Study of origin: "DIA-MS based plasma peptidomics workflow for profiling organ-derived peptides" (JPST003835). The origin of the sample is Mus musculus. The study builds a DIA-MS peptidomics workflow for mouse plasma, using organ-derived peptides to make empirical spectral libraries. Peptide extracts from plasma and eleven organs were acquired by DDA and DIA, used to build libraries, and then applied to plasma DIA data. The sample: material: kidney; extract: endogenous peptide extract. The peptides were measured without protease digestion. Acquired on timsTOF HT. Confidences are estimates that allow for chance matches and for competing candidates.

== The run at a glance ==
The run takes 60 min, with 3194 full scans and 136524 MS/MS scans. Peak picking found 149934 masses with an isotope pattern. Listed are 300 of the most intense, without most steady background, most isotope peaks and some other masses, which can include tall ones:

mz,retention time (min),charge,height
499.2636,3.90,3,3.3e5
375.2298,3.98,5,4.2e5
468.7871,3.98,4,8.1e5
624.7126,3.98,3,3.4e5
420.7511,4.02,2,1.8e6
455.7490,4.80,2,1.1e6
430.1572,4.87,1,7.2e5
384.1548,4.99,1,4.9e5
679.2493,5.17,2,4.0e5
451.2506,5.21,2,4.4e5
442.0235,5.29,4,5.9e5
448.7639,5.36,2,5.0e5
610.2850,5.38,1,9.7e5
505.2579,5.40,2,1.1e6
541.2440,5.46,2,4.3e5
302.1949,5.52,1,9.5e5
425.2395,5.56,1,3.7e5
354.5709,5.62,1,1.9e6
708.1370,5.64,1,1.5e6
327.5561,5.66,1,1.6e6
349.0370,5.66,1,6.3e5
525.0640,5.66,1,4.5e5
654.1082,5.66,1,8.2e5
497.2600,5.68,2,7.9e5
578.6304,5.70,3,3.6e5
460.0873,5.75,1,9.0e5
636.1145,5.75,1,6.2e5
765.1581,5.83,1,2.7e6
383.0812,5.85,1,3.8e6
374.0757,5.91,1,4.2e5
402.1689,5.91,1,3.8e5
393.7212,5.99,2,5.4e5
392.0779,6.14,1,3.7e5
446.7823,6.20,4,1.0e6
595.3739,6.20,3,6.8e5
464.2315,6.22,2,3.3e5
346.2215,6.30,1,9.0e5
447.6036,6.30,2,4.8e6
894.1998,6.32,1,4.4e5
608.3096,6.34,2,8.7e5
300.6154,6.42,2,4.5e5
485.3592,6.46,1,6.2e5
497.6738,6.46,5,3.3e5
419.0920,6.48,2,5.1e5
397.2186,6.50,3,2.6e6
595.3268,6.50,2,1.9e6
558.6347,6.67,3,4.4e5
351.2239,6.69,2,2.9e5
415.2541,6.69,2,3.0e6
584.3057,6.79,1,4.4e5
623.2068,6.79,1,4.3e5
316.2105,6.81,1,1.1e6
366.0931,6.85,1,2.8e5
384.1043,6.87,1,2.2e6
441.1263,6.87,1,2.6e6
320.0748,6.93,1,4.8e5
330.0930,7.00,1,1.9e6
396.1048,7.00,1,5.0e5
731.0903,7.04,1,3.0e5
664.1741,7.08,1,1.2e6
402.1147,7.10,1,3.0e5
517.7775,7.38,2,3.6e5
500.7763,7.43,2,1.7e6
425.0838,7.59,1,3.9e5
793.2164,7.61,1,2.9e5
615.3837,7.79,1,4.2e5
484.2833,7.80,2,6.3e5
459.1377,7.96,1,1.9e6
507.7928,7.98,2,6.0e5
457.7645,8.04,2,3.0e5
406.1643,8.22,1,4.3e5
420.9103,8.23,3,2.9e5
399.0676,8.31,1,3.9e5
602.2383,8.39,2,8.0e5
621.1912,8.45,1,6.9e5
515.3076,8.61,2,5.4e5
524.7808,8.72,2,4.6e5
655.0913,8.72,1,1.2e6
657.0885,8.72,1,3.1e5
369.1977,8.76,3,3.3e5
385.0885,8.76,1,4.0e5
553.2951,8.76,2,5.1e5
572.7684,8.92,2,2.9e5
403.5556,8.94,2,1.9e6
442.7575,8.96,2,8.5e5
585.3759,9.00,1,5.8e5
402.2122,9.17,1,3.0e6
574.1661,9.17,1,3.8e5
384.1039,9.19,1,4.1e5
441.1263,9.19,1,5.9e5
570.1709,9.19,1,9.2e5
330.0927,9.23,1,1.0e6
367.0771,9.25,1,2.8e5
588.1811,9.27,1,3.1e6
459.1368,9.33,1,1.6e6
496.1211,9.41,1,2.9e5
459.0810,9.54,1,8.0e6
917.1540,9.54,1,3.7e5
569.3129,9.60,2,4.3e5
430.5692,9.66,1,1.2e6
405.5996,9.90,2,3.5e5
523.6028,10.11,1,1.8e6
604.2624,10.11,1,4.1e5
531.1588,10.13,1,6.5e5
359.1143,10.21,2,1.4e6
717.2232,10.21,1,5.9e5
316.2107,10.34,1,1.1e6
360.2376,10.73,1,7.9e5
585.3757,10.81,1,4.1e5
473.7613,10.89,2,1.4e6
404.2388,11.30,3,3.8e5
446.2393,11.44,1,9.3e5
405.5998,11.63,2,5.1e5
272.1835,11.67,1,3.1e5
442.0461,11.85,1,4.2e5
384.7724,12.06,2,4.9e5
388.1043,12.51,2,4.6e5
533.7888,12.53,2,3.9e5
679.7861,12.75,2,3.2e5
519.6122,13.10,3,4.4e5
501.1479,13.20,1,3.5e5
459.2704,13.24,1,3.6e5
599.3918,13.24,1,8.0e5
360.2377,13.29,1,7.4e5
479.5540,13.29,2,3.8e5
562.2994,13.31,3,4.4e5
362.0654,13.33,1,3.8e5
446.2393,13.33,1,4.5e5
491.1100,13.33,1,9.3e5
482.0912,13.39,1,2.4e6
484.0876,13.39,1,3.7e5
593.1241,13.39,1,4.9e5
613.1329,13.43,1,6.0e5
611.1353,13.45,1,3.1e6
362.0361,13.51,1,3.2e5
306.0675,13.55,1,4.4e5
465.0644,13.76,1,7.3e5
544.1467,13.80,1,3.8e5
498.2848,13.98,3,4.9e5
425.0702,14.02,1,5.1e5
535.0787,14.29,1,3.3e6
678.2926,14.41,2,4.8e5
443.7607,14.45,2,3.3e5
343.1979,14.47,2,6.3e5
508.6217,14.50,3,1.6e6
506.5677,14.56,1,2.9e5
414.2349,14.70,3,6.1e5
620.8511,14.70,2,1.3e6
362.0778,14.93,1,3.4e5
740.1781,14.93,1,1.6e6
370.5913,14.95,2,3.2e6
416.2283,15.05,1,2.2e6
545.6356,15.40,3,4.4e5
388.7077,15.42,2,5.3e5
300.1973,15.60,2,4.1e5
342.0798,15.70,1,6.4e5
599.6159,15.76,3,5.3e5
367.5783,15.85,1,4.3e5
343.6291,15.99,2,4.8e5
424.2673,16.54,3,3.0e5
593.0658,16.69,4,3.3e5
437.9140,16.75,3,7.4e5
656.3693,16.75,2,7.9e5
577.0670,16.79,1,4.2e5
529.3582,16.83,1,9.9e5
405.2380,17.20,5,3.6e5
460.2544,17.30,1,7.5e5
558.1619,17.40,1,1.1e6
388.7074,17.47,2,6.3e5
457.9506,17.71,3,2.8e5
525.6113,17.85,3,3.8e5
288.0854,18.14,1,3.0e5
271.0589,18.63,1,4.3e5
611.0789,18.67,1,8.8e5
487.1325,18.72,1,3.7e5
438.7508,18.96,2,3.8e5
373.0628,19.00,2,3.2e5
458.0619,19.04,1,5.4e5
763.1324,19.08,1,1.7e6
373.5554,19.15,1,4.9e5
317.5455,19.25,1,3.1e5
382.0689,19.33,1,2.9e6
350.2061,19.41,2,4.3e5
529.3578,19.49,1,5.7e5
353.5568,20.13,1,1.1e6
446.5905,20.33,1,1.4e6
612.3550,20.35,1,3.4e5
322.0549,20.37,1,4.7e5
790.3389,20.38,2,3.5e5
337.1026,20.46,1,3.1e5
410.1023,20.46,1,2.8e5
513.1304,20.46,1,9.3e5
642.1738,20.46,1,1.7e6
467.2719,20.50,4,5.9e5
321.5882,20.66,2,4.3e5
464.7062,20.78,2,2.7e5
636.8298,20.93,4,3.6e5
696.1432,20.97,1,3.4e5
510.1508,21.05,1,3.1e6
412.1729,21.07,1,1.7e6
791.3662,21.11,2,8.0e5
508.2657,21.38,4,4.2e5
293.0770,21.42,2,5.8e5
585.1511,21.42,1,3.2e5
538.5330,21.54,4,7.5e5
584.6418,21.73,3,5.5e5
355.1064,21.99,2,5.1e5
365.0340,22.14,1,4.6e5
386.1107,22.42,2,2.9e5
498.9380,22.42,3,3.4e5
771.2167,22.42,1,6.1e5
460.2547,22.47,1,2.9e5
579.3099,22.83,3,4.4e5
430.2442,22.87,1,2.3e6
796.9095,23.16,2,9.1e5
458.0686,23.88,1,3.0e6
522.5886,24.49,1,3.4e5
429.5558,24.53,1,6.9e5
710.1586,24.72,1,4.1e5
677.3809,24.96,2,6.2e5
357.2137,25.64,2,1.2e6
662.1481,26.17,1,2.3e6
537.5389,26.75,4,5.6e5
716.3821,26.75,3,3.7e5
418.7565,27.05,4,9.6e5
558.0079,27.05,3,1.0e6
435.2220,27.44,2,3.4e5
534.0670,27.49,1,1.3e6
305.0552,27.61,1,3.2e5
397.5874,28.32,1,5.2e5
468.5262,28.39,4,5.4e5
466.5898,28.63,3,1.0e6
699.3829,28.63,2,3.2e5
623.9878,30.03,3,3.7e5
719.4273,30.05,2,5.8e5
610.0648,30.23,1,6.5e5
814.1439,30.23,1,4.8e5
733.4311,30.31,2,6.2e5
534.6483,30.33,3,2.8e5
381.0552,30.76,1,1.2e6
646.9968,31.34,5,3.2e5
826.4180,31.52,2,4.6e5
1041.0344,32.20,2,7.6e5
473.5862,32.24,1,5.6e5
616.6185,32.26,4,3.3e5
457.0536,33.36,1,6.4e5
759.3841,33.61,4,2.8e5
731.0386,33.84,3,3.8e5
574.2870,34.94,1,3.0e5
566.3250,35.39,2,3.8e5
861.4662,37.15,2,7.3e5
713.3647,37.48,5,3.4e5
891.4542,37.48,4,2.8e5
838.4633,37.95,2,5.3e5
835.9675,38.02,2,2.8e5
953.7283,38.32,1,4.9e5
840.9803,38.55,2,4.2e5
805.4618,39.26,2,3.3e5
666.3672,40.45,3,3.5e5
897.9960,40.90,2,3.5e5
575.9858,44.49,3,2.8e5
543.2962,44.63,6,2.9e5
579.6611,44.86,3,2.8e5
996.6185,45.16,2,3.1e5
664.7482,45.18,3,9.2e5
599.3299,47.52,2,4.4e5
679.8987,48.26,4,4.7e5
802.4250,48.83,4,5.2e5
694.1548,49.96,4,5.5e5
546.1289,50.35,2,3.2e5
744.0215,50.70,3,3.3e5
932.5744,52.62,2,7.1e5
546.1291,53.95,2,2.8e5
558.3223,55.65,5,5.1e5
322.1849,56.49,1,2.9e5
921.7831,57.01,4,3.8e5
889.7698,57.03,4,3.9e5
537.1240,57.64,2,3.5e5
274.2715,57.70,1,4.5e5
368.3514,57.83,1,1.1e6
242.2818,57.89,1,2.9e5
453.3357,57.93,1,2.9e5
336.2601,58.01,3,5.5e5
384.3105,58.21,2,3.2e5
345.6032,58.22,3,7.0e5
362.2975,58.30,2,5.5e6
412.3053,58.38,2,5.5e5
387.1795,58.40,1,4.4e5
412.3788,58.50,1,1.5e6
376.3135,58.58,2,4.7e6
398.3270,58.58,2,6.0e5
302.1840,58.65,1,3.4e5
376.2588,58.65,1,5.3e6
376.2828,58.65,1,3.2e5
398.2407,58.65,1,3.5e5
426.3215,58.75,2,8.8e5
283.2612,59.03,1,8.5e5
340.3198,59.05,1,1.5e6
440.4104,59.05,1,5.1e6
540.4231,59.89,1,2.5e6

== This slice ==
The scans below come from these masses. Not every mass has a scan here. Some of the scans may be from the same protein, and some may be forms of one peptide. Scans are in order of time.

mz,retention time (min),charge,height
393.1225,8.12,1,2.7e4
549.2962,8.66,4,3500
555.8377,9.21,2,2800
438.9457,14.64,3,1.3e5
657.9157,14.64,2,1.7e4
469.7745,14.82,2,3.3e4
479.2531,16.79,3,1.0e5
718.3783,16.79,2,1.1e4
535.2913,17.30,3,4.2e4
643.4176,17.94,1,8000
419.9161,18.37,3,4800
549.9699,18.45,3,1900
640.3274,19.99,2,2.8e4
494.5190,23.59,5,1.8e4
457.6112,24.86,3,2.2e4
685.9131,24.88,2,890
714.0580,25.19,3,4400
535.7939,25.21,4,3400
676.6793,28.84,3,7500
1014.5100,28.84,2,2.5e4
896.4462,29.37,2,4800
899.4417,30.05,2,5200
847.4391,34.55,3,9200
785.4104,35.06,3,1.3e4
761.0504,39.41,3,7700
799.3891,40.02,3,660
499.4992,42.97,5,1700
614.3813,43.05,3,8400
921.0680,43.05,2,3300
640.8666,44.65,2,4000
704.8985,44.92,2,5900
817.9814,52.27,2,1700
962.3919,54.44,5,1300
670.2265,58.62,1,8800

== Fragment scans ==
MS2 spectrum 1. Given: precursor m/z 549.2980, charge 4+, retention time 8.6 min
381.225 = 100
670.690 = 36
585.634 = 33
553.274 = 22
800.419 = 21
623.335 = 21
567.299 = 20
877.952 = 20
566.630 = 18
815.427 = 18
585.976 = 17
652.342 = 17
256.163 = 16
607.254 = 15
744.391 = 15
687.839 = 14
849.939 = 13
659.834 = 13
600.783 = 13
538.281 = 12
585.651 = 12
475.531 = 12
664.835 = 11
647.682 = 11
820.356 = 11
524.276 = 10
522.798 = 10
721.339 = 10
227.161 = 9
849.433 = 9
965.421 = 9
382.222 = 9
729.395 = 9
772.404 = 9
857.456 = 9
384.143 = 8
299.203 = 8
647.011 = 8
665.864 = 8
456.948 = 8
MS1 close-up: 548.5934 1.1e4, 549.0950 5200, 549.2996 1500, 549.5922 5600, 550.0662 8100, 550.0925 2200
Ranking:
- LAAALGPGSKKPEGAGHVGDPKH [confident, 99%]
Protein: RIKEN cDNA 2200002D01 gene (2200002D01Rik, Q9D809)
Peak assignments: 381.225 y3, 553.274 y5, 652.342 y6, 664.835 y13^2, 772.404 y15^2, 849.433 y17^2, 566.630 y17^3, 877.952 y18^2, 585.634 y18^3, 623.335 y19^3, 647.011 y20^3, 670.690 y21^3, 256.163 b3, 849.939 y17^2 isotope

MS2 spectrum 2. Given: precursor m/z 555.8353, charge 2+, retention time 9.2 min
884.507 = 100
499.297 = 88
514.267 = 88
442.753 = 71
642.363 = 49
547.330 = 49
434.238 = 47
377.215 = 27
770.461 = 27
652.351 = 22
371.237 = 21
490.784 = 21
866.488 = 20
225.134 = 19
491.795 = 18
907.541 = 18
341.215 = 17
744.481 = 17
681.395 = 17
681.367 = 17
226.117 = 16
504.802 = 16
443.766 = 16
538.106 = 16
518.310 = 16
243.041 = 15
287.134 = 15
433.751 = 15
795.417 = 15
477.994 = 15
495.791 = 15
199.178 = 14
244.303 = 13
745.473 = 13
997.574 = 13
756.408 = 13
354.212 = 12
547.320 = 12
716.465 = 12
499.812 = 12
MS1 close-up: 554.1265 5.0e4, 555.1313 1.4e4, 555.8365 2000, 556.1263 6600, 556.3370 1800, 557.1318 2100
Ranking:
- LLNKKFYGK [confident, 99%]
Protein: Ras GTPase-activating-like protein IQGAP1 (Iqgap1, Q9JKF1) (or a close relative)
Peak assignments: 514.267 y4, 642.363 y5, 770.461 y6, 884.507 y7, 442.753 y7^2, 997.574 y8, 499.297 y8^2, 341.215 b3, 744.481 b6, 907.541 b7, 377.215 y6-17^2, 434.238 y7-17^2, 490.784 y8-17^2, 199.178 a2, 547.320 precursor-17^2, 518.310 int NKKF

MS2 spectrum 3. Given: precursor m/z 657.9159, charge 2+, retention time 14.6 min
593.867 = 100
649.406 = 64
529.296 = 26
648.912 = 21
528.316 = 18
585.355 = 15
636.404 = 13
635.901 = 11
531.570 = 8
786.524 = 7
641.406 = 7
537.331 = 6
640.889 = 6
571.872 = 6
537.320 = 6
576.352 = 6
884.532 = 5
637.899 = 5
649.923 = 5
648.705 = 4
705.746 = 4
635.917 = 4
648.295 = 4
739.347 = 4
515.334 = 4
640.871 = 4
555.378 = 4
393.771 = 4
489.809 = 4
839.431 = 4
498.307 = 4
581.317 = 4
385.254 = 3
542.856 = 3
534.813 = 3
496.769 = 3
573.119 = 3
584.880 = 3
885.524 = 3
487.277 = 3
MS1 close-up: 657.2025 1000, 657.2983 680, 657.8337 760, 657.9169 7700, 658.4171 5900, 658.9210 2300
Ranking:
- ATLKDITRRLK [probable, 90%]
Protein: ATP synthase F(1) complex subunit gamma, mitochondrial (Atp5f1c, Q91VR2)
Peak assignments: 786.524 y6, 393.771 y6^2, 515.334 y8^2, 571.872 y9^2, 529.296 b5, 528.316 b9^2, 555.378 y4-17, 385.254 y6-17^2, 884.532 y7-17, 576.352 b10-17^2, 648.912 precursor-18^2, 649.406 precursor-17^2

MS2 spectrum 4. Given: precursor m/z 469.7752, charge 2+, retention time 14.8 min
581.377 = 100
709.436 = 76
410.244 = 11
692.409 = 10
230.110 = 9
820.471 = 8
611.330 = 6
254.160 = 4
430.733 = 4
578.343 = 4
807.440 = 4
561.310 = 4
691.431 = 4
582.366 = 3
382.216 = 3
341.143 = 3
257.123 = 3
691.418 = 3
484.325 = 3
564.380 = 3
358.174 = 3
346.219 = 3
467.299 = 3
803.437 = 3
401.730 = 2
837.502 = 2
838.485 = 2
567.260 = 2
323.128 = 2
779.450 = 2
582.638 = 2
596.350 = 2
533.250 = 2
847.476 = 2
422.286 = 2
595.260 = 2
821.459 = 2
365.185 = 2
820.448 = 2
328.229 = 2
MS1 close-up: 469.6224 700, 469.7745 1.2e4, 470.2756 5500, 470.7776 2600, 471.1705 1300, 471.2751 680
Ranking:
- TQQPRPVL [confident, 99%]
Protein: H/ACA ribonucleoprotein complex subunit 3 (Nop10, Q9CQS2)
Peak assignments: 328.229 y3, 484.325 y4, 581.377 y5, 709.436 y6, 837.502 y7, 230.110 b2, 358.174 b3, 611.330 b5, 807.440 b7, 467.299 y4-17, 692.409 y6-17, 820.471 y7-17, 341.143 b3-17, 779.450 a7, 254.160 int PR, 257.123 int QQ

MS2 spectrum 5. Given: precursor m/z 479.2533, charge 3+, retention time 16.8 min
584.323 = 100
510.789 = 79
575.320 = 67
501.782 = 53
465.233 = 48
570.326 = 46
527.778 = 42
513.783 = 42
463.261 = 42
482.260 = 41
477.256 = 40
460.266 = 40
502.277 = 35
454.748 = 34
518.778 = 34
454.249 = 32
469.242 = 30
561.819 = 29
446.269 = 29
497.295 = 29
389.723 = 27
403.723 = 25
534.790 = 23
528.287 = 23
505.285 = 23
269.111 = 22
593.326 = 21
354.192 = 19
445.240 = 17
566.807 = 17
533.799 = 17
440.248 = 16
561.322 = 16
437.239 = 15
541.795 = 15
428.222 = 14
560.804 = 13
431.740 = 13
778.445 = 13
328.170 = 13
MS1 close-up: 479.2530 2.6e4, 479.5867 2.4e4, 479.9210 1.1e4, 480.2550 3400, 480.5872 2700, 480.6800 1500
Ranking:
- RGNHKNVLTFYS [confident, 99%]
Protein: Solute carrier family 12 member 1 (Slc12a1, P55014)
Peak assignments: 269.111 y2, 328.170 b3, 465.233 b4, 593.326 b5, 354.192 b6^2, 403.723 b7^2, 460.266 b8^2, 510.789 b9^2, 584.323 b10^2, 477.256 y8-18^2, 575.320 b5-18, 501.782 b9-18^2, 502.277 b9-17^2, 437.239 a4

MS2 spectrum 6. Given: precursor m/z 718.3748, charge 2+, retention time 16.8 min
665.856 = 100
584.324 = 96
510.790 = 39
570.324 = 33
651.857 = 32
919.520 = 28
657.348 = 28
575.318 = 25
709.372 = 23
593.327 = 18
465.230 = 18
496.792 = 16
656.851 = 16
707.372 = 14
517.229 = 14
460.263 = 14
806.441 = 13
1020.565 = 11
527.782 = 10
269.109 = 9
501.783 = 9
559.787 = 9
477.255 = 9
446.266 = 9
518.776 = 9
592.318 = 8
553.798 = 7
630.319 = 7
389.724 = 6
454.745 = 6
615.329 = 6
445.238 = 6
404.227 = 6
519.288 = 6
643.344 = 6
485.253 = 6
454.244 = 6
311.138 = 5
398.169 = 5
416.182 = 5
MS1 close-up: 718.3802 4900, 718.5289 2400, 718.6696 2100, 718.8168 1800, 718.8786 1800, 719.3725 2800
Same neutral mass as scan 5, at another charge and at about the same time. Recurring here: that scan's b4, b5, b8^2, b9^2, b10^2 and y2.
Ranking:
- RGNHKNVLTFYS [confident, 99%]
Protein: Solute carrier family 12 member 1 (Slc12a1, P55014)
Peak assignments: 269.109 y2, 416.182 y3, 517.229 y4, 630.319 y5, 465.230 b4, 593.327 b5, 707.372 b6, 806.441 b7, 919.520 b8, 460.263 b8^2, 1020.565 b9, 510.790 b9^2, 584.324 b10^2, 665.856 b11^2, 398.169 y3-18, 477.255 y8-18^2, 575.318 b5-18, 501.783 b9-18^2, 656.851 b11-18^2, 657.348 b11-17^2, 709.372 precursor-18^2, 311.138 int FY

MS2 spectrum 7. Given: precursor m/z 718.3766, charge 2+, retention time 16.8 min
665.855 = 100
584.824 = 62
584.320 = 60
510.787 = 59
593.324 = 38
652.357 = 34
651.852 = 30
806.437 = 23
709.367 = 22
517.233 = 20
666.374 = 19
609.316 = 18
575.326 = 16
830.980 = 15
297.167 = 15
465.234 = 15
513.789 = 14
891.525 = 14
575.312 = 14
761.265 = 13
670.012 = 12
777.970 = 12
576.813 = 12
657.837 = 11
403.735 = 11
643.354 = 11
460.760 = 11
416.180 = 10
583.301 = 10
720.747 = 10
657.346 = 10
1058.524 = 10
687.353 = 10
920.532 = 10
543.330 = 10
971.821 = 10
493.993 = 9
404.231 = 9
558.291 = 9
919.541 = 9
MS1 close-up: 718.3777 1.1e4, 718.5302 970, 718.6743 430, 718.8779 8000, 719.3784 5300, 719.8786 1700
Same neutral mass as scan 5, in a different charge state and at about the same time. Shared peaks include that scan's b4, b5, b9^2 and b10^2.
Ranking:
- RGNHKNVLTFYS [confident, 99%]
Protein: Solute carrier family 12 member 1 (Slc12a1, P55014)
Peak assignments: 416.180 y3, 517.233 y4, 465.234 b4, 593.324 b5, 806.437 b7, 510.787 b9^2, 584.320 b10^2, 665.855 b11^2, 575.312 b5-18, 657.346 b11-17^2, 709.367 precursor-18^2, 584.824 b10^2 isotope

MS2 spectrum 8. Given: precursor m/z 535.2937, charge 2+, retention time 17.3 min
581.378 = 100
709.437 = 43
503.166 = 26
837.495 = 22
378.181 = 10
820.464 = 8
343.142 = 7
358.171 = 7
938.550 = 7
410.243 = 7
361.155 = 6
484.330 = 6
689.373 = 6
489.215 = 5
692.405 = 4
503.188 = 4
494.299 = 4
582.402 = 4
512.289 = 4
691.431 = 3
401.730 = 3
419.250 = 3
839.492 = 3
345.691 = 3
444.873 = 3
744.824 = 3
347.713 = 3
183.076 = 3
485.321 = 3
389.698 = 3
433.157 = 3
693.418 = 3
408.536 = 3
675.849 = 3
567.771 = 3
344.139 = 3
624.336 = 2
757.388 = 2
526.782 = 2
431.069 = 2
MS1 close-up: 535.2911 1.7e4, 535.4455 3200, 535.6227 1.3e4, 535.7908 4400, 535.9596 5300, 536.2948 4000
Against scan 4, this peptide measures about 131.04 Da heavier. The peaks in common include scan 4's y4, y5, y6 and y7. Moved by the same mass: scan 4's b2 to 361.155 (b3 here), b3 to 489.215 (b4 here).
Ranking:
- MTQQPRPVL [confident, 99%]
Protein: H/ACA ribonucleoprotein complex subunit 3 (Nop10, Q9CQS2)
Peak assignments: 484.330 y4, 581.378 y5, 709.437 y6, 837.495 y7, 419.250 y7^2, 938.550 y8, 361.155 b3, 489.215 b4, 692.405 y6-17, 820.464 y7-17, 343.142 b3-18, 526.782 precursor-17^2, 358.171 int TQQ

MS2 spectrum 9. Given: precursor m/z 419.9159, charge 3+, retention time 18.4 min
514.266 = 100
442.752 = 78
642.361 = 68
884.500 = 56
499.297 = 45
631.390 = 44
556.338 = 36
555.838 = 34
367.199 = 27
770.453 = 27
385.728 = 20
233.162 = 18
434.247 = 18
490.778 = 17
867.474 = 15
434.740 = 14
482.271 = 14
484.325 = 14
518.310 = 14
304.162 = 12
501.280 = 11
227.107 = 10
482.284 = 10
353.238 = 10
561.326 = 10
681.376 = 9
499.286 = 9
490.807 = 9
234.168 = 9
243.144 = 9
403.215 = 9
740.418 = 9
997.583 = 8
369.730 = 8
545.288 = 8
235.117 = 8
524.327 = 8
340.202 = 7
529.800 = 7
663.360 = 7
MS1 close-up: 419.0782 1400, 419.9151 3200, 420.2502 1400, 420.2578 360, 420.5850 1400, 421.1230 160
Compared with scan 2, this peptide measures about 147.07 Da heavier. Recurring here: that scan's y4, y5, y6, y7, y7^2, y8 and y8^2.
Ranking:
- FLLNKKFYGK [confident, 99%]
Protein: Ras GTPase-activating-like protein IQGAP1 (Iqgap1, Q9JKF1)
Peak assignments: 367.199 y3, 514.266 y4, 642.361 y5, 770.453 y6, 385.728 y6^2, 884.500 y7, 442.752 y7^2, 997.583 y8, 499.297 y8^2, 555.838 y9^2, 867.474 y7-17, 490.778 y8-17^2, 233.162 a2, 243.144 int NK, 484.325 int LNKK, 518.310 int NKKF, 556.338 y9^2 isotope

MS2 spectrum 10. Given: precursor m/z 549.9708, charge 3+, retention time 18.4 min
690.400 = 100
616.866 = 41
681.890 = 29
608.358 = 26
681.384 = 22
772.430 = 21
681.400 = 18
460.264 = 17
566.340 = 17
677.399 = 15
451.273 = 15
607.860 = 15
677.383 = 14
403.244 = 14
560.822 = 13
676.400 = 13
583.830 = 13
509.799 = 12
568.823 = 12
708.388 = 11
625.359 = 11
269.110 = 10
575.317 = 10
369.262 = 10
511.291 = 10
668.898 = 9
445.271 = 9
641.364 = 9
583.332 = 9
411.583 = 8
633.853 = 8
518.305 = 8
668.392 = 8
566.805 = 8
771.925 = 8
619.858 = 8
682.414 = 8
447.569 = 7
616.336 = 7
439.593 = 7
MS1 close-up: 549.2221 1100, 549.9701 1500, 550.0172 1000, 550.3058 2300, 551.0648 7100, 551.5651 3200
Compared with scan 7, the neutral mass is about 212.15 Da heavier. Shifted by that mass, divided by the ion's charge: that scan's b4 to 677.383 (b6 here), b9^2 to 616.866 (b11^2 here), b10^2 to 690.400 (b12^2 here), b11^2 to 771.925 (b13^2 here).
Ranking:
- LVRGNHKNVLTFYS [confident, 99%]
Protein: Solute carrier family 12 member 1 (Slc12a1, P55014)
Peak assignments: 269.110 y2, 369.262 b3, 677.383 b6, 403.244 b7^2, 460.264 b8^2, 509.799 b9^2, 566.340 b10^2, 616.866 b11^2, 690.400 b12^2, 771.925 b13^2, 607.860 b11-18^2, 608.358 b11-17^2, 681.400 b12-18^2, 681.890 b12-17^2

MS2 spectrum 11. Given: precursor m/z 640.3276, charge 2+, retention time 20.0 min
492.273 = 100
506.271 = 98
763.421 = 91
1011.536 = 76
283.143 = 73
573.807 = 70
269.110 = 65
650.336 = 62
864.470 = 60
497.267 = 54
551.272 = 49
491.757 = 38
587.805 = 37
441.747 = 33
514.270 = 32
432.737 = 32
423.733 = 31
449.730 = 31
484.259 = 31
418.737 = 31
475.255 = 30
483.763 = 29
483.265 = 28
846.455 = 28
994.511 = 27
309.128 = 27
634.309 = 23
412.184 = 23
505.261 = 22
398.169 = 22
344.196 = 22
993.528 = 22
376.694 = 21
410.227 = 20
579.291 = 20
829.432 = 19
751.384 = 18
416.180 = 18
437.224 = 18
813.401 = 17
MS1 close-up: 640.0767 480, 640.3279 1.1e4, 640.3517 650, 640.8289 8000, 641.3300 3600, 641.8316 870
Compared with scan 6, this peptide measures about 156.09 Da lighter. Shared peaks include scan 6's y2 and y3. Shifted by that mass: scan 6's b4 to 309.128 (b3 here), b5 to 437.224 (b4 here), b6 to 551.272 (b5 here), b7 to 650.336 (b6 here), b8 to 763.421 (b7 here).
Ranking:
- GNHKNVLTFYS [confident, 99%]
Protein: Solute carrier family 12 member 1 (Slc12a1, P55014)
Peak assignments: 269.110 y2, 416.180 y3, 309.128 b3, 437.224 b4, 551.272 b5, 650.336 b6, 763.421 b7, 864.470 b8, 432.737 b8^2, 1011.536 b9, 506.271 b9^2, 587.805 b10^2, 398.169 y3-18, 846.455 b8-18, 423.733 b8-18^2, 993.528 b9-18, 994.511 b9-17, 497.267 b9-18^2, 579.291 b10-17^2, 412.184 int TFY

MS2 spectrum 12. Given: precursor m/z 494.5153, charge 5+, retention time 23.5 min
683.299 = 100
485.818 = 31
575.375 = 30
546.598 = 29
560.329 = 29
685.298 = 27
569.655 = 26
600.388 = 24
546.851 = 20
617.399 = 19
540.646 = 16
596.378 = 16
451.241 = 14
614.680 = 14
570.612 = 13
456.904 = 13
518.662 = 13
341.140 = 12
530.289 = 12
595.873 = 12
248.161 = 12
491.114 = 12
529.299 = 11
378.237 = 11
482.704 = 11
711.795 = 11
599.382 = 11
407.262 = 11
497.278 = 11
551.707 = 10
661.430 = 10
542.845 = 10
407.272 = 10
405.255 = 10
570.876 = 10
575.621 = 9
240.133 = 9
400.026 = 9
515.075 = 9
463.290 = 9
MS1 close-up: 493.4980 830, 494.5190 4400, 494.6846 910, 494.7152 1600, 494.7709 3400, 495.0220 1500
Ranking:
- ATLKDITRRLKSIKNIQKITK [possible, 60%]
Protein: ATP synthase F(1) complex subunit gamma, mitochondrial (Atp5f1c, Q91VR2), if the peptide is right
Peak assignments: 248.161 y2, 617.399 y5, 529.299 b5, 599.382 y5-18, 491.114 precursor-17^5

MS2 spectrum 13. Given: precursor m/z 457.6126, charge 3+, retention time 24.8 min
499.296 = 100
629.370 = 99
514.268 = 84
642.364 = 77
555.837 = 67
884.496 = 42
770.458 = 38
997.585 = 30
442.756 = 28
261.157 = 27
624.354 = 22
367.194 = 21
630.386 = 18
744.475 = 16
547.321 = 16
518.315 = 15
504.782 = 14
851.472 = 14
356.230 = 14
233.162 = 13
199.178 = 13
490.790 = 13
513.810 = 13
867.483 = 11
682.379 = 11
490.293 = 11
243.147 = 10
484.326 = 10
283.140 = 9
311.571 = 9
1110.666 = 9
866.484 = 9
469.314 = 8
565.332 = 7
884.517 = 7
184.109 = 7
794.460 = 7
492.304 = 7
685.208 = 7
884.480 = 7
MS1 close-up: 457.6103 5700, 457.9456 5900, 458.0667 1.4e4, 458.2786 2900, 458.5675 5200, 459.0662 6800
Against scan 9, the neutral mass is about 113.09 Da heavier. The peaks in common include that scan's y4, y5, y6, y7, y7^2, y8, y8^2 and y9^2.
Ranking:
- IFLLNKKFYGK [confident, 99%]
Protein: Ras GTPase-activating-like protein IQGAP1 (Iqgap1, Q9JKF1)
Peak assignments: 367.194 y3, 514.268 y4, 642.364 y5, 770.458 y6, 884.496 y7, 442.756 y7^2, 997.585 y8, 499.296 y8^2, 1110.666 y9, 555.837 y9^2, 629.370 y10^2, 261.157 b2, 867.483 y7-17, 490.790 y8-17^2, 547.321 y9-17^2, 243.147 b2-18, 356.230 b3-18, 469.314 b4-18, 233.162 a2, 484.326 int LNKK

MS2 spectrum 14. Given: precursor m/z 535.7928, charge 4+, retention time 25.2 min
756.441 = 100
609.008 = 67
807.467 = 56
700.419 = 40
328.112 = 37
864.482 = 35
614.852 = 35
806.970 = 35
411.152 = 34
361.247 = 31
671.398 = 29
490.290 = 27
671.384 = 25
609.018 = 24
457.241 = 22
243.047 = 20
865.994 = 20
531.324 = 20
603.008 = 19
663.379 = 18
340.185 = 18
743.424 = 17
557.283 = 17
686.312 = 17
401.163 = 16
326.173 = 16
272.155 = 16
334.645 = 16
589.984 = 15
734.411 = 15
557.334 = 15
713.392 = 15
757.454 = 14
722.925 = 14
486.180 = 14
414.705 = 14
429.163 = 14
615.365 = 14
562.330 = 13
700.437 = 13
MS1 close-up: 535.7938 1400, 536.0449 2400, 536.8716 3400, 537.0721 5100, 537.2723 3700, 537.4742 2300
Ranking:
- TVDPDTGIIDRKEPLETLK [confident, 99%]
Protein: Mitochondrial amidoxime reducing component 2 (Mtarc2, Q922Q1)
Peak assignments: 361.247 y3, 490.290 y4, 700.419 y6, 557.334 y9^2, 614.852 y10^2, 671.384 y11^2, 756.441 y13^2, 806.970 y14^2, 864.482 y15^2, 609.008 y16^3, 686.312 b7, 328.112 int DPD, 340.185 int EPL, 429.163 int DPDT, 807.467 y14^2 isotope

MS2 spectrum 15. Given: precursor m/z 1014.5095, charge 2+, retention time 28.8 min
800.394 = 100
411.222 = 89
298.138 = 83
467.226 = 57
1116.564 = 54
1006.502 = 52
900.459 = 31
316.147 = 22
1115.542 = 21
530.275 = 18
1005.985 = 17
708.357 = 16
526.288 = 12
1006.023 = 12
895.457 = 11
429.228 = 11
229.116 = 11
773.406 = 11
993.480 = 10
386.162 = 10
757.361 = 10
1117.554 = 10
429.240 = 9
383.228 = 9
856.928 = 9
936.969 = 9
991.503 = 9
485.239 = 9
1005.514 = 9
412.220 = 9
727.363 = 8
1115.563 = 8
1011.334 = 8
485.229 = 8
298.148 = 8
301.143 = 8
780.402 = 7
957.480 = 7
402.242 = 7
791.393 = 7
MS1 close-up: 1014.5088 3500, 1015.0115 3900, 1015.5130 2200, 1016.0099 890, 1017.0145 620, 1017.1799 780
Ranking:
- [Acetyl]-SVSIPSNSVPSSASRFQVH [confident, 99%]
Protein: Solute carrier family 12 member 1 (Slc12a1, P55014)
Peak assignments: 530.275 y4, 773.406 y6, 1115.563 y10, 708.357 y13^2, 800.394 y15^2, 856.928 y16^2, 900.459 y17^2, 229.116 b2, 316.147 b3, 429.240 b4, 526.288 b5, 727.363 b7, 936.969 b18^2, 791.393 y15-18^2, 298.138 b3-18, 411.222 b4-18, 895.457 b9-18, 993.480 b10-17, 1005.514 precursor-18^2, 1005.985 precursor-17^2, 412.220 int IPSN, 485.239 int PSNSV, 1006.023 precursor-18^2 isotope

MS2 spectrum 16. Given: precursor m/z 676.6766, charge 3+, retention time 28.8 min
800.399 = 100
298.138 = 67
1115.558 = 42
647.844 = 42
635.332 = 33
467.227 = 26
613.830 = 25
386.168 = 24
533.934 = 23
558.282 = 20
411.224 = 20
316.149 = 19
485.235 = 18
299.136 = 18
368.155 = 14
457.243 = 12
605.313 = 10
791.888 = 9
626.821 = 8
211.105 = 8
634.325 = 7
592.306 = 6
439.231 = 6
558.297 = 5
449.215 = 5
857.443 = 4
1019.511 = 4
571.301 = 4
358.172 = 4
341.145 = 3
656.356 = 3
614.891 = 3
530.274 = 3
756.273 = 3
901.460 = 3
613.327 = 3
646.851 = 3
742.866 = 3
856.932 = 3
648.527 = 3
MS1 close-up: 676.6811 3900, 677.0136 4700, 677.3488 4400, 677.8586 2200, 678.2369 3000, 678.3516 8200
The same neutral mass as scan 15, in a different charge state and at about the same time. The peaks in common include that scan's b3, y4, y10, y15^2 and y16^2.
Ranking:
- [Acetyl]-SVSIPSNSVPSSASRFQVH [probable, 90%]
Protein: Solute carrier family 12 member 1 (Slc12a1, P55014)
Peak assignments: 530.274 y4, 1115.558 y10, 558.282 y10^2, 800.399 y15^2, 856.932 y16^2, 316.149 b3, 613.327 b6, 457.243 y8-18^2, 742.866 y14-18^2, 791.888 y15-17^2, 211.105 b2-18, 298.138 b3-18, 411.224 b4-18, 299.136 int PSN, 386.168 int PSNS, 485.235 int PSNSV

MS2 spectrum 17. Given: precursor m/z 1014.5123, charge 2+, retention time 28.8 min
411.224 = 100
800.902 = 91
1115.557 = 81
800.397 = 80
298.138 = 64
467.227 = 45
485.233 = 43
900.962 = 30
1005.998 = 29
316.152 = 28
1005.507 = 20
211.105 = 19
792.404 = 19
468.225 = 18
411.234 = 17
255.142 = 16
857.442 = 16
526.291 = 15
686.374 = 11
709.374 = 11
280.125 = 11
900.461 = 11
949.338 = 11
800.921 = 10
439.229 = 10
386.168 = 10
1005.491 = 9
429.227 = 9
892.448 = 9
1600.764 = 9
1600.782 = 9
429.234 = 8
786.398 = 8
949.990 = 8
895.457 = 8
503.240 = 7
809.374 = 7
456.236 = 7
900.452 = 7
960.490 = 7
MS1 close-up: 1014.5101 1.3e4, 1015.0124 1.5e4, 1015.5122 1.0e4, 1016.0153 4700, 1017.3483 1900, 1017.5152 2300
The same neutral mass as scan 16, at another charge and at about the same time. Recurring here: scan 16's b3, y10 and y15^2.
Ranking:
- [Acetyl]-SVSIPSNSVPSSASRFQVH [probable, 90%]
Protein: Solute carrier family 12 member 1 (Slc12a1, P55014)
Peak assignments: 255.142 y2, 686.374 y5, 1115.557 y10, 800.397 y15^2, 900.452 y17^2, 949.990 y18^2, 316.152 b3, 429.234 b4, 526.291 b5, 211.105 b2-18, 298.138 b3-18, 411.224 b4-18, 895.457 b9-18, 1005.507 precursor-18^2, 1005.998 precursor-17^2, 386.168 int PSNS, 485.233 int PSNSV, 800.902 y15^2 isotope

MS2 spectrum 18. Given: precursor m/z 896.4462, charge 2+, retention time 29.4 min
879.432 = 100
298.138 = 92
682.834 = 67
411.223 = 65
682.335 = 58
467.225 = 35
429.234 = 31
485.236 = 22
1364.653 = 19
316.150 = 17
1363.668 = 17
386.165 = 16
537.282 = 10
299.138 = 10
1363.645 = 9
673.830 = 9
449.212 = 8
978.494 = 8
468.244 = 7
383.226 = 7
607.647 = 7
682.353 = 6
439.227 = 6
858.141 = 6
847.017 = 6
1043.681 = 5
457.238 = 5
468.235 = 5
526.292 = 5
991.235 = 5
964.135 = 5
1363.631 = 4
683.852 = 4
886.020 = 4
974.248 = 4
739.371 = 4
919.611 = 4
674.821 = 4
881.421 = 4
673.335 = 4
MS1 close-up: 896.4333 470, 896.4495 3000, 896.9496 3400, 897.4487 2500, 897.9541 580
Relative to scan 15, the neutral mass is about 236.13 Da lighter. Recurring here: scan 15's b3, b4 and b5. Moved by the same mass, divided by the ion's charge: scan 15's y6 to 537.282 (y4 here), y10 to 879.432 (y8 here), y15^2 to 682.335 (y13^2 here).
Ranking:
- [Acetyl]-SVSIPSNSVPSSASRFQ [probable, 90%]
Protein: Solute carrier family 12 member 1 (Slc12a1, P55014)
Peak assignments: 537.282 y4, 879.432 y8, 978.494 y9, 1363.668 y13, 682.335 y13^2, 316.150 b3, 429.234 b4, 526.292 b5, 673.335 y13-18^2, 673.830 y13-17^2, 298.138 b3-18, 411.223 b4-18, 299.138 int PSN, 386.165 int PSNS, 485.236 int PSNSV, 682.834 y13^2 isotope

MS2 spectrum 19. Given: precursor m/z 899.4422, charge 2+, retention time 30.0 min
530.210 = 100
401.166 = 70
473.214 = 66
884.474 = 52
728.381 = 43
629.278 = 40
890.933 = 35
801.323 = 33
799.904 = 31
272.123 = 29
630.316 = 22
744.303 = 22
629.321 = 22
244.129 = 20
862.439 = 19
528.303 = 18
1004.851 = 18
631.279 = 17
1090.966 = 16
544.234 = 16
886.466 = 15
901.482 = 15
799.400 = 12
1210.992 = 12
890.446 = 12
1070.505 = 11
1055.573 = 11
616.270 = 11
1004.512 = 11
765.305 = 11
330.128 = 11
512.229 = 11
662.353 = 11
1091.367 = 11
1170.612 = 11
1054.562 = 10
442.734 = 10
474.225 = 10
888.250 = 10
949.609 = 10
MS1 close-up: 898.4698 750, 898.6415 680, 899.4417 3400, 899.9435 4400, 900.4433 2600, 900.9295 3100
Ranking:
- [Acetyl]-SAAEEVDGLGVVRPHYG [confident, 99%]
Protein: Ras GTPase-activating-like protein IQGAP1 (Iqgap1, Q9JKF1)
Peak assignments: 473.214 y4, 629.321 y5, 728.381 y6, 884.474 y8, 442.734 y8^2, 1054.562 y10, 799.400 y15^2, 272.123 b3, 401.166 b4, 530.210 b5, 629.278 b6, 744.303 b7, 801.323 b8, 1070.505 b11, 244.129 a3, 890.446 precursor-18^2, 890.933 precursor-17^2, 330.128 int AEE, 1055.573 y10 isotope

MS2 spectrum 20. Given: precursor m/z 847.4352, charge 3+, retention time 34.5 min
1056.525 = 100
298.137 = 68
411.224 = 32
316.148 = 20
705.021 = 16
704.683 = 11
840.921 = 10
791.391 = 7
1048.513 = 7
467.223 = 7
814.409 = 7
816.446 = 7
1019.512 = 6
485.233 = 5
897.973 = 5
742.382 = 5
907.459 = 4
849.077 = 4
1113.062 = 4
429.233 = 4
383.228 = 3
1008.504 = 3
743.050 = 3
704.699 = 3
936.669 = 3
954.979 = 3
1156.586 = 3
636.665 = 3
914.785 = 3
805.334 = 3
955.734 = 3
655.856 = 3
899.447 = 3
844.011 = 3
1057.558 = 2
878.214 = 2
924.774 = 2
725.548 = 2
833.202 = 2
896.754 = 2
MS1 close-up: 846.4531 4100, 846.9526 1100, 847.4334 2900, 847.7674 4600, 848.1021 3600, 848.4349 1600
Against scan 17, the neutral mass is about 512.27 Da heavier. Recurring here: scan 17's b3 and b4. Shifted by that mass, divided by the ion's charge: that scan's y15^2 to 1056.525 (y20^2 here), y17^2 to 1156.586 (y22^2 here).
Ranking:
- [Acetyl]-SVSIPSNSVPSSASRFQVHVINEG [possible, 60%]
Protein: Solute carrier family 12 member 1 (Slc12a1, P55014), if the peptide is right
Peak assignments: 907.459 y17^2, 1056.525 y20^2, 1113.062 y21^2, 742.382 y21^3, 1156.586 y22^2, 316.148 b3, 429.233 b4, 298.137 b3-18, 411.224 b4-18, 485.233 int PSNSV

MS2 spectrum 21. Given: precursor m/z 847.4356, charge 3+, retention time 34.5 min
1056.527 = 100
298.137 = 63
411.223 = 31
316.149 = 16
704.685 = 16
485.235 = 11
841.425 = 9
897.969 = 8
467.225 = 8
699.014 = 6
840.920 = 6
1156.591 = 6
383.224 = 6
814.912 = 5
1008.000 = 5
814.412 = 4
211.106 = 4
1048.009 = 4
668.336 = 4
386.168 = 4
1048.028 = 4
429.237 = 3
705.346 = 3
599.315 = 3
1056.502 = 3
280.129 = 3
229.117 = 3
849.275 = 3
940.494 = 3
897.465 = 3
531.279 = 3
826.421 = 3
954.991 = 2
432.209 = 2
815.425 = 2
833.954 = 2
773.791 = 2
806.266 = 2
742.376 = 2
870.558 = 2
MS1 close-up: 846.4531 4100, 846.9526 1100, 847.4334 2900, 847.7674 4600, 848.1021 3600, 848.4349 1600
Against scan 17, this peptide measures about 512.27 Da heavier. The peaks in common include scan 17's b3 and b4. Moved by the same mass, divided by the ion's charge: scan 17's y15^2 to 1056.527 (y20^2 here), y17^2 to 1156.591 (y22^2 here).
Ranking:
- [Acetyl]-SVSIPSNSVPSSASRFQVHVINEG [probable, 90%]
Protein: Solute carrier family 12 member 1 (Slc12a1, P55014)
Peak assignments: 432.209 y4, 531.279 y5, 668.336 y6, 814.412 y15^2, 1008.000 y19^2, 1056.527 y20^2, 1156.591 y22^2, 229.117 b2, 316.149 b3, 429.237 b4, 1048.009 y20-17^2, 211.106 b2-18, 298.137 b3-18, 411.223 b4-18, 841.425 precursor-18^3, 386.168 int PSNS, 485.235 int PSNSV, 814.912 y15^2 isotope

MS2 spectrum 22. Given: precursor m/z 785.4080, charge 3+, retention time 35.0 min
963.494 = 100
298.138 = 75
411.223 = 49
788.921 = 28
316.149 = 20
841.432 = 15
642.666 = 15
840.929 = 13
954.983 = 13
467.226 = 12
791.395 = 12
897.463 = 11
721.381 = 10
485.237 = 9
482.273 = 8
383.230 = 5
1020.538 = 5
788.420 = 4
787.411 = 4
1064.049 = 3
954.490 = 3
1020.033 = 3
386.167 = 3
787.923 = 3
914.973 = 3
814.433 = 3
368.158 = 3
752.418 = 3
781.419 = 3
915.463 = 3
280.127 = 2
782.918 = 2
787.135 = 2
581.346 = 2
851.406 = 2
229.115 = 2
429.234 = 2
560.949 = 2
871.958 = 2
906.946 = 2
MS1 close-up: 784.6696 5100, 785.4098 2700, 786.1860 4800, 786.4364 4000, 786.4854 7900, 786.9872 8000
Compared with scan 21, the neutral mass is about 186.08 Da lighter. Shared peaks include that scan's b2, b3 and b4. Shifted by that mass, divided by the ion's charge: scan 21's y15^2 to 721.381 (y13^2 here), y19^2 to 914.973 (y17^2 here), y20^2 to 963.494 (y18^2 here).
Ranking:
- [Acetyl]-SVSIPSNSVPSSASRFQVHVIN [probable, 90%]
Protein: Solute carrier family 12 member 1 (Slc12a1, P55014)
Peak assignments: 482.273 y4, 581.346 y5, 721.381 y13^2, 814.433 y15^2, 914.973 y17^2, 963.494 y18^2, 1020.033 y19^2, 229.115 b2, 316.149 b3, 429.234 b4, 954.490 y18-18^2, 954.983 y18-17^2, 298.138 b3-18, 411.223 b4-18, 386.167 int PSNS, 485.237 int PSNSV, 1020.538 y19^2 isotope

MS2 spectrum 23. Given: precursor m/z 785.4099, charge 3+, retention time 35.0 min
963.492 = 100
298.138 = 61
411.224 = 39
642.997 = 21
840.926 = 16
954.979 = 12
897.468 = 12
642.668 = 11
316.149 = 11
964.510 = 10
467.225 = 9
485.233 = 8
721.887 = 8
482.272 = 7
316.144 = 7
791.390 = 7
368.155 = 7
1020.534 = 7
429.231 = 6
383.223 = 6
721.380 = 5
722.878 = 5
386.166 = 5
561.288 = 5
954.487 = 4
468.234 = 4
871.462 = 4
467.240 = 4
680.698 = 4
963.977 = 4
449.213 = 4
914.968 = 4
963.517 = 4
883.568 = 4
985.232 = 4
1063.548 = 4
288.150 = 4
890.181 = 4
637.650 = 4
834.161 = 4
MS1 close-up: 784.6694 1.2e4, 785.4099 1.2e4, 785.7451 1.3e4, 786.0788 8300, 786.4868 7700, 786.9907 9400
Same precursor as scan 22 and at about the same time. Shared peaks include scan 22's b3, b4, y4, y13^2, y17^2 and y18^2.
Ranking:
- [Acetyl]-SVSIPSNSVPSSASRFQVHVIN [probable, 90%]
Protein: Solute carrier family 12 member 1 (Slc12a1, P55014)
Peak assignments: 482.272 y4, 721.380 y13^2, 914.968 y17^2, 963.492 y18^2, 1063.548 y20^2, 316.149 b3, 429.231 b4, 954.487 y18-18^2, 954.979 y18-17^2, 298.138 b3-18, 411.224 b4-18, 386.166 int PSNS, 485.233 int PSNSV, 721.887 y13^2 isotope

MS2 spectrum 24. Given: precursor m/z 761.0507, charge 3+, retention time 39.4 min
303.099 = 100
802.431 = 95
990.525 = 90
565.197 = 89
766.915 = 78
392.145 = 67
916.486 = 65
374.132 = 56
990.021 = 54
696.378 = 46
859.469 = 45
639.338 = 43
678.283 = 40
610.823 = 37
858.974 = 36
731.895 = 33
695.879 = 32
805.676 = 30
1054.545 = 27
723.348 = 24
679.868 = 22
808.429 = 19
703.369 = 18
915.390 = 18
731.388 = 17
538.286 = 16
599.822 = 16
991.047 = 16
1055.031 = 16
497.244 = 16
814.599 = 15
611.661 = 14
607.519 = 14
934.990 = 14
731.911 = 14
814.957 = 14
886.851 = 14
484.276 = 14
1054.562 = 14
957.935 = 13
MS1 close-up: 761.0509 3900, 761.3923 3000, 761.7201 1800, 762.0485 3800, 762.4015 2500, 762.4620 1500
Ranking:
- [Acetyl]-MEFDLAAALGPGSKKPEGAGHVG [confident, 99%]
Protein: RIKEN cDNA 2200002D01 gene (2200002D01Rik, Q9D809)
Peak assignments: 497.244 y6, 723.348 y8, 610.823 y13^2, 639.338 y14^2, 695.879 y15^2, 731.388 y16^2, 766.915 y17^2, 802.431 y18^2, 858.974 y19^2, 916.486 y20^2, 990.021 y21^2, 1054.545 y22^2, 703.369 y22^3, 303.099 b2, 565.197 b4, 678.283 b5, 374.132 int EFD-18, 392.145 int EFD, 696.378 y15^2 isotope, 859.469 y19^2 isotope, 990.525 y21^2 isotope

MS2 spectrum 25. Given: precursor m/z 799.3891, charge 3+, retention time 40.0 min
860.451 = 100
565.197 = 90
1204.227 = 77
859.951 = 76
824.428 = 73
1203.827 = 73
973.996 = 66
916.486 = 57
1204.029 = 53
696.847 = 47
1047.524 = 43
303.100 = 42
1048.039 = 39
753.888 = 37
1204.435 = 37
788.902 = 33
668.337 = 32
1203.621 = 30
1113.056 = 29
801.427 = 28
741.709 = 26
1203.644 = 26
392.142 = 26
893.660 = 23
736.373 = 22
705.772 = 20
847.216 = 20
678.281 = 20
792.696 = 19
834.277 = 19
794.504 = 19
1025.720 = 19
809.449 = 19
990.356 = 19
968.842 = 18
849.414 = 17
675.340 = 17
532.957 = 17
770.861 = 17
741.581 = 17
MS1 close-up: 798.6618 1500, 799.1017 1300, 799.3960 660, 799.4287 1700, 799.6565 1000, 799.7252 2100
Compared with scan 24, the neutral mass is about 115.02 Da heavier. Recurring here: that scan's b2, b4 and b5. Shifted by that mass, divided by the ion's charge: that scan's y13^2 to 668.337 (y14^2 here), y14^2 to 696.847 (y15^2 here), y16^2 to 788.902 (y17^2 here), y17^2 to 824.428 (y18^2 here), y18^2 to 859.951 (y19^2 here).
Ranking:
- [Acetyl]-MEFDLAAALGPGSKKPEGAGHVGD [probable, 90%]
Protein: RIKEN cDNA 2200002D01 gene (2200002D01Rik, Q9D809)
Peak assignments: 668.337 y14^2, 696.847 y15^2, 788.902 y17^2, 824.428 y18^2, 859.951 y19^2, 916.486 y20^2, 973.996 y21^2, 1047.524 y22^2, 741.709 y23^3, 303.100 b2, 565.197 b4, 678.281 b5, 392.142 int EFD, 860.451 y19^2 isotope

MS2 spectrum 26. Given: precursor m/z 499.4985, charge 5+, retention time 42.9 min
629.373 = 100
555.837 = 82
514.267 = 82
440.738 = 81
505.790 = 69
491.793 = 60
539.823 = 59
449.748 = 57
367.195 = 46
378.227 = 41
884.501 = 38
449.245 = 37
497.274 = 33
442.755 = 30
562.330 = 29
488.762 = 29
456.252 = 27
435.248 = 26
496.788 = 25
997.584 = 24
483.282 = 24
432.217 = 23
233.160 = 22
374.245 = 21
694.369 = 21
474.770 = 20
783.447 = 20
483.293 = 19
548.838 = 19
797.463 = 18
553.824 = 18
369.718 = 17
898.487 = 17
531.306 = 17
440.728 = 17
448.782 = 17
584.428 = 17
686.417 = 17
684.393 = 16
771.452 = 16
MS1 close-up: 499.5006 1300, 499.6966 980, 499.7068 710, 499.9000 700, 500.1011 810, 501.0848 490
Relative to scan 13, this peptide measures about 1122.64 Da heavier. Shared peaks include scan 13's y3, y4, y7, y7^2, y8, y9^2 and y10^2.
Ranking:
- DRAKVNVNLLIFLLNKKFYGK [confident, 99%]
Protein: Ras GTPase-activating-like protein IQGAP1 (Iqgap1, Q9JKF1)
Peak assignments: 367.195 y3, 514.267 y4, 884.501 y7, 442.755 y7^2, 997.584 y8, 555.837 y9^2, 629.373 y10^2, 783.447 b7, 449.245 b8^2, 505.790 b9^2, 562.330 b10^2, 440.738 b8-17^2, 496.788 b9-18^2, 497.274 b9-17^2, 553.824 b10-17^2, 374.245 int LIF

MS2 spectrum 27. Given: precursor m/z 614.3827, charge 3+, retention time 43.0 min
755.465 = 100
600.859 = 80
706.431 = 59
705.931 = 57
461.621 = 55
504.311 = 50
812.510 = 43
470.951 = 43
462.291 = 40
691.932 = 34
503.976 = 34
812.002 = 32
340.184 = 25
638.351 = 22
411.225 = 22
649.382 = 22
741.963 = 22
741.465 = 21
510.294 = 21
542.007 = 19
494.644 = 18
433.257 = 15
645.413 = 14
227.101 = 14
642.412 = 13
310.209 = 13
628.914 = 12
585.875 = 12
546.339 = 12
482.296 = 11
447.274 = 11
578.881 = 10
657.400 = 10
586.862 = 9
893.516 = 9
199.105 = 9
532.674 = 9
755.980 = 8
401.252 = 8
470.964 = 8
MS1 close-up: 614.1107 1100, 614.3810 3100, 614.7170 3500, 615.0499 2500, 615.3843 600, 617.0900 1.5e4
Ranking:
- PELAVQKVVVHPLVLLS [confident, 99%]
Protein: 26S proteasome non-ATPase regulatory subunit 7 (Psmd7, P26516)
Peak assignments: 227.101 b2, 340.184 b3, 411.225 b4, 510.294 b5, 638.351 b6, 433.257 b8^2, 600.859 b11^2, 649.382 b12^2, 705.931 b13^2, 755.465 b14^2, 812.002 b15^2, 199.105 a2, 482.296 a5, 447.274 int VHPL, 706.431 b13^2 isotope, 812.510 b15^2 isotope

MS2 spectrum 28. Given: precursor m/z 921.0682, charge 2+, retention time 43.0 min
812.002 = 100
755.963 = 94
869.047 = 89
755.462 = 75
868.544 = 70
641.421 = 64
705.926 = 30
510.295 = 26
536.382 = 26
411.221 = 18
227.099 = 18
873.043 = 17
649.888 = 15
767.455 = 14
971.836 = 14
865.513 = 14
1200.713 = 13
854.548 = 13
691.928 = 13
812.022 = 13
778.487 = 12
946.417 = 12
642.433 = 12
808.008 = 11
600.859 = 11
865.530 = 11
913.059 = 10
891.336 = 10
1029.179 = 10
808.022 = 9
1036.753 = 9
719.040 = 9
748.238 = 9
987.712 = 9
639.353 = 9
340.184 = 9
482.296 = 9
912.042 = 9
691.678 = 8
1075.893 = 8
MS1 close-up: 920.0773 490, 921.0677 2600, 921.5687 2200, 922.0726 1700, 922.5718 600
Same neutral mass as scan 27, at another charge and at about the same time. The peaks in common include that scan's b2, b3, b4, b5, b11^2, b13^2, b14^2 and b15^2.
Ranking:
- PELAVQKVVVHPLVLLS [confident, 99%]
Protein: 26S proteasome non-ATPase regulatory subunit 7 (Psmd7, P26516)
Peak assignments: 641.421 y6, 778.487 y7, 808.022 y15^2, 227.099 b2, 340.184 b3, 411.221 b4, 510.295 b5, 865.513 b8, 1200.713 b11, 600.859 b11^2, 705.926 b13^2, 755.462 b14^2, 812.002 b15^2, 868.544 b16^2, 482.296 a5, 536.382 int PLVLL, 755.963 b14^2 isotope, 869.047 b16^2 isotope

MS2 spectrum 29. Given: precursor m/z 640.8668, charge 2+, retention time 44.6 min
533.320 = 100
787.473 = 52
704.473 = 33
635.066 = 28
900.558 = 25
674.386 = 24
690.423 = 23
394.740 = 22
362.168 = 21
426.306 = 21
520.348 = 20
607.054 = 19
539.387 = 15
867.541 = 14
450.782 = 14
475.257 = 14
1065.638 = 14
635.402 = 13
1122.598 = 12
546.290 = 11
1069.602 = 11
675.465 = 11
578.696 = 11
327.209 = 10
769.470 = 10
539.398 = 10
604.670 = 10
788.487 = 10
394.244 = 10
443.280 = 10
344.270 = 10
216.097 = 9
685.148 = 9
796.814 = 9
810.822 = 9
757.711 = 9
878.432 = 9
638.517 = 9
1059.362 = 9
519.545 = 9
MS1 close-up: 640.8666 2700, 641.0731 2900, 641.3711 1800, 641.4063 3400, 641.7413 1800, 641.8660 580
Ranking:
- TNPTYLAKLIF [probable, 90%]
Protein: Ras GTPase-activating-like protein IQGAP1 (Iqgap1, Q9JKF1)
Peak assignments: 520.348 y4, 704.473 y6, 867.541 y7, 1065.638 y9, 533.320 y9^2, 216.097 b2, 362.168 int PTY, 426.306 int LAKL, 475.257 int PTYL, 546.290 int PTYLA, 674.386 int PTYLAK

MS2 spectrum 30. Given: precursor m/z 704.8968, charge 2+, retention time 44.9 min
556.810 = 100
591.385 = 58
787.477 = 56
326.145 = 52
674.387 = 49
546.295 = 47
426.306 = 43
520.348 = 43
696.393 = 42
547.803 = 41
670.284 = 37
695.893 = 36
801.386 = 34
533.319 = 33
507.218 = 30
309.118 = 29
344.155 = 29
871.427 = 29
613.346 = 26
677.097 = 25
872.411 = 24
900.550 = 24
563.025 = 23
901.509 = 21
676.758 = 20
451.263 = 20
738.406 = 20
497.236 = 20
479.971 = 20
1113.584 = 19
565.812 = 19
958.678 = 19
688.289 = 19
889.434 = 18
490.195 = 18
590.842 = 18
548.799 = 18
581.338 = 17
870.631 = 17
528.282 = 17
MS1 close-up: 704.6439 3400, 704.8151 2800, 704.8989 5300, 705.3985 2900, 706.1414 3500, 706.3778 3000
Relative to scan 29, this peptide measures about 128.06 Da heavier. Recurring here: scan 29's y4 and y9^2. Moved by the same mass: scan 29's b2 to 344.155 (b3 here).
Ranking:
- QTNPTYLAKLIF [probable, 90%]
Protein: Ras GTPase-activating-like protein IQGAP1 (Iqgap1, Q9JKF1)
Peak assignments: 520.348 y4, 591.385 y5, 533.319 y9^2, 344.155 b3, 889.434 b8, 565.812 b10^2, 581.338 y10-18^2, 326.145 b3-18, 688.289 b6-17, 871.427 b8-18, 872.411 b8-17, 1113.584 b10-17, 556.810 b10-18^2, 613.346 b11-18^2, 695.893 precursor-18^2, 426.306 int LAKL, 674.387 int PTYLAK, 696.393 precursor-18^2 isotope

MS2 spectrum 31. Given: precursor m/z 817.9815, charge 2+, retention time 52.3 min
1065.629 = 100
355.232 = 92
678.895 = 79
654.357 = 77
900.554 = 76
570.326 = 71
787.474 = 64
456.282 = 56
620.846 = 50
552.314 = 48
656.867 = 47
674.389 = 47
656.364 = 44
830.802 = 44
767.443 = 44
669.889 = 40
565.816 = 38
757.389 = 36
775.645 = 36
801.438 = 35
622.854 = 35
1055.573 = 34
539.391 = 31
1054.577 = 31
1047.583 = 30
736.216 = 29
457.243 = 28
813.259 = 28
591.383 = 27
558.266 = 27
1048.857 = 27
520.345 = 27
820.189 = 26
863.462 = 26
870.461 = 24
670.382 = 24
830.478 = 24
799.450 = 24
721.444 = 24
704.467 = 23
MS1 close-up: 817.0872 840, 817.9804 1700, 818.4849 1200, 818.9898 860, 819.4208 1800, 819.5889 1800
Compared with scan 30, the neutral mass is about 226.17 Da heavier. The peaks in common include scan 30's y4 and y5. Shifted by that mass, divided by the ion's charge: that scan's b3 to 570.326 (b5 here), b10^2 to 678.895 (b12^2 here).
Ranking:
- LLQTNPTYLAKLIF [confident, 99%]
Protein: Ras GTPase-activating-like protein IQGAP1 (Iqgap1, Q9JKF1)
Peak assignments: 520.345 y4, 591.383 y5, 704.467 y6, 1065.629 y9, 355.232 b3, 456.282 b4, 570.326 b5, 678.895 b12^2, 552.314 b5-18, 669.889 b12-18^2, 670.382 b12-17^2

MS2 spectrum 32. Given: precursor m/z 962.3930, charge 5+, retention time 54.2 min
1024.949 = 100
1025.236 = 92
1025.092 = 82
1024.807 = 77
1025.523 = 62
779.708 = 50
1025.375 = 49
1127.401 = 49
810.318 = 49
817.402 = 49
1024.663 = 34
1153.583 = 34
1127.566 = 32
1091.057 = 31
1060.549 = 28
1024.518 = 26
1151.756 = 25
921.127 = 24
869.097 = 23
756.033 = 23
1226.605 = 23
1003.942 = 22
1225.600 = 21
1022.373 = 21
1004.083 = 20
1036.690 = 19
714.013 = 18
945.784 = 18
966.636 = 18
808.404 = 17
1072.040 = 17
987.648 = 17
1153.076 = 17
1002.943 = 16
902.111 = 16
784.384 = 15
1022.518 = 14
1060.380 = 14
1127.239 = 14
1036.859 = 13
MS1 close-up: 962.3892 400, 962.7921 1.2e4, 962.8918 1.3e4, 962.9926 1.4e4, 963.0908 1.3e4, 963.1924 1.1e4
Ranking: none found

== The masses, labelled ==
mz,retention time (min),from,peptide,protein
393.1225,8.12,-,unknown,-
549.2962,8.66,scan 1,LAAALGPGSKKPEGAGHVGDPKH,RIKEN cDNA 2200002D01 gene (Q9D809)
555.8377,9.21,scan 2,LLNKKFYGK,Iqgap1 (or a close relative)
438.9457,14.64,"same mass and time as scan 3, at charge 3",ATLKDITRRLK,Atp5f1c
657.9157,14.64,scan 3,ATLKDITRRLK,Atp5f1c
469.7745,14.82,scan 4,TQQPRPVL,Nop10
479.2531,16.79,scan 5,RGNHKNVLTFYS,Slc12a1
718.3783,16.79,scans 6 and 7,RGNHKNVLTFYS,Slc12a1
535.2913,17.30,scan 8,MTQQPRPVL,Nop10
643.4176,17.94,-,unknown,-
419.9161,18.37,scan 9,FLLNKKFYGK,Iqgap1
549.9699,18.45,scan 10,LVRGNHKNVLTFYS,Slc12a1
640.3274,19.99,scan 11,GNHKNVLTFYS,Slc12a1
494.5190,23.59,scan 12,ATLKDITRRLKSIKNIQKITK (uncertain),"Atp5f1c, if the peptide is right"
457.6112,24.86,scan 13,IFLLNKKFYGK,Iqgap1
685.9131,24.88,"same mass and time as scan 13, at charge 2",IFLLNKKFYGK,Iqgap1
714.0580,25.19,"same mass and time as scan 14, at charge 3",TVDPDTGIIDRKEPLETLK,Mtarc2
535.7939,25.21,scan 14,TVDPDTGIIDRKEPLETLK,Mtarc2
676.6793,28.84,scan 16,[Acetyl]-SVSIPSNSVPSSASRFQVH,Slc12a1
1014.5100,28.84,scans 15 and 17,[Acetyl]-SVSIPSNSVPSSASRFQVH,Slc12a1
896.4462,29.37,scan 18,[Acetyl]-SVSIPSNSVPSSASRFQ,Slc12a1
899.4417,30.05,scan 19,[Acetyl]-SAAEEVDGLGVVRPHYG,Iqgap1
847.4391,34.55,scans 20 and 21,[Acetyl]-SVSIPSNSVPSSASRFQVHVINEG,Slc12a1
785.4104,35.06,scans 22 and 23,[Acetyl]-SVSIPSNSVPSSASRFQVHVIN,Slc12a1
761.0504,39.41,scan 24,[Acetyl]-MEFDLAAALGPGSKKPEGAGHVG,RIKEN cDNA 2200002D01 gene (Q9D809)
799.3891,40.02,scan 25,[Acetyl]-MEFDLAAALGPGSKKPEGAGHVGD,RIKEN cDNA 2200002D01 gene (Q9D809)
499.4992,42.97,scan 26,DRAKVNVNLLIFLLNKKFYGK,Iqgap1
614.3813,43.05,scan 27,PELAVQKVVVHPLVLLS,Psmd7
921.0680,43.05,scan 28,PELAVQKVVVHPLVLLS,Psmd7
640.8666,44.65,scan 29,TNPTYLAKLIF,Iqgap1
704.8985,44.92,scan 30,QTNPTYLAKLIF,Iqgap1
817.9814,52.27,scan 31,LLQTNPTYLAKLIF,Iqgap1
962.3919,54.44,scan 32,unknown,-
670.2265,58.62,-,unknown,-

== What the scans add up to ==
- Scans 1, 24 and 25: 3 peptides of RIKEN cDNA 2200002D01 gene (2200002D01Rik, Q9D809). These scans cover residues 1-27 of its 114 residues.
- Scans 2, 9, 13, 19, 26, 29, 30 and 31: 8 peptides of Ras GTPase-activating-like protein IQGAP1 (Iqgap1, Q9JKF1). These scans cover residues 2-18, 978-991 and 1637-1657 of its 1657 residues. 1 of the peptides could also come from a close relative.
- Scans 4 and 8: 2 peptides of H/ACA ribonucleoprotein complex subunit 3 (Nop10, Q9CQS2). These scans cover residues 56-64 of its 64 residues.
- Scans 5, 6, 7, 10, 11, 15, 16, 17, 18, 21, 22 and 23: 7 peptides of Solute carrier family 12 member 1 (Slc12a1, P55014). These scans cover residues 2-25 and 1082-1095 of its 1095 residues. Scan 20 may belong here too.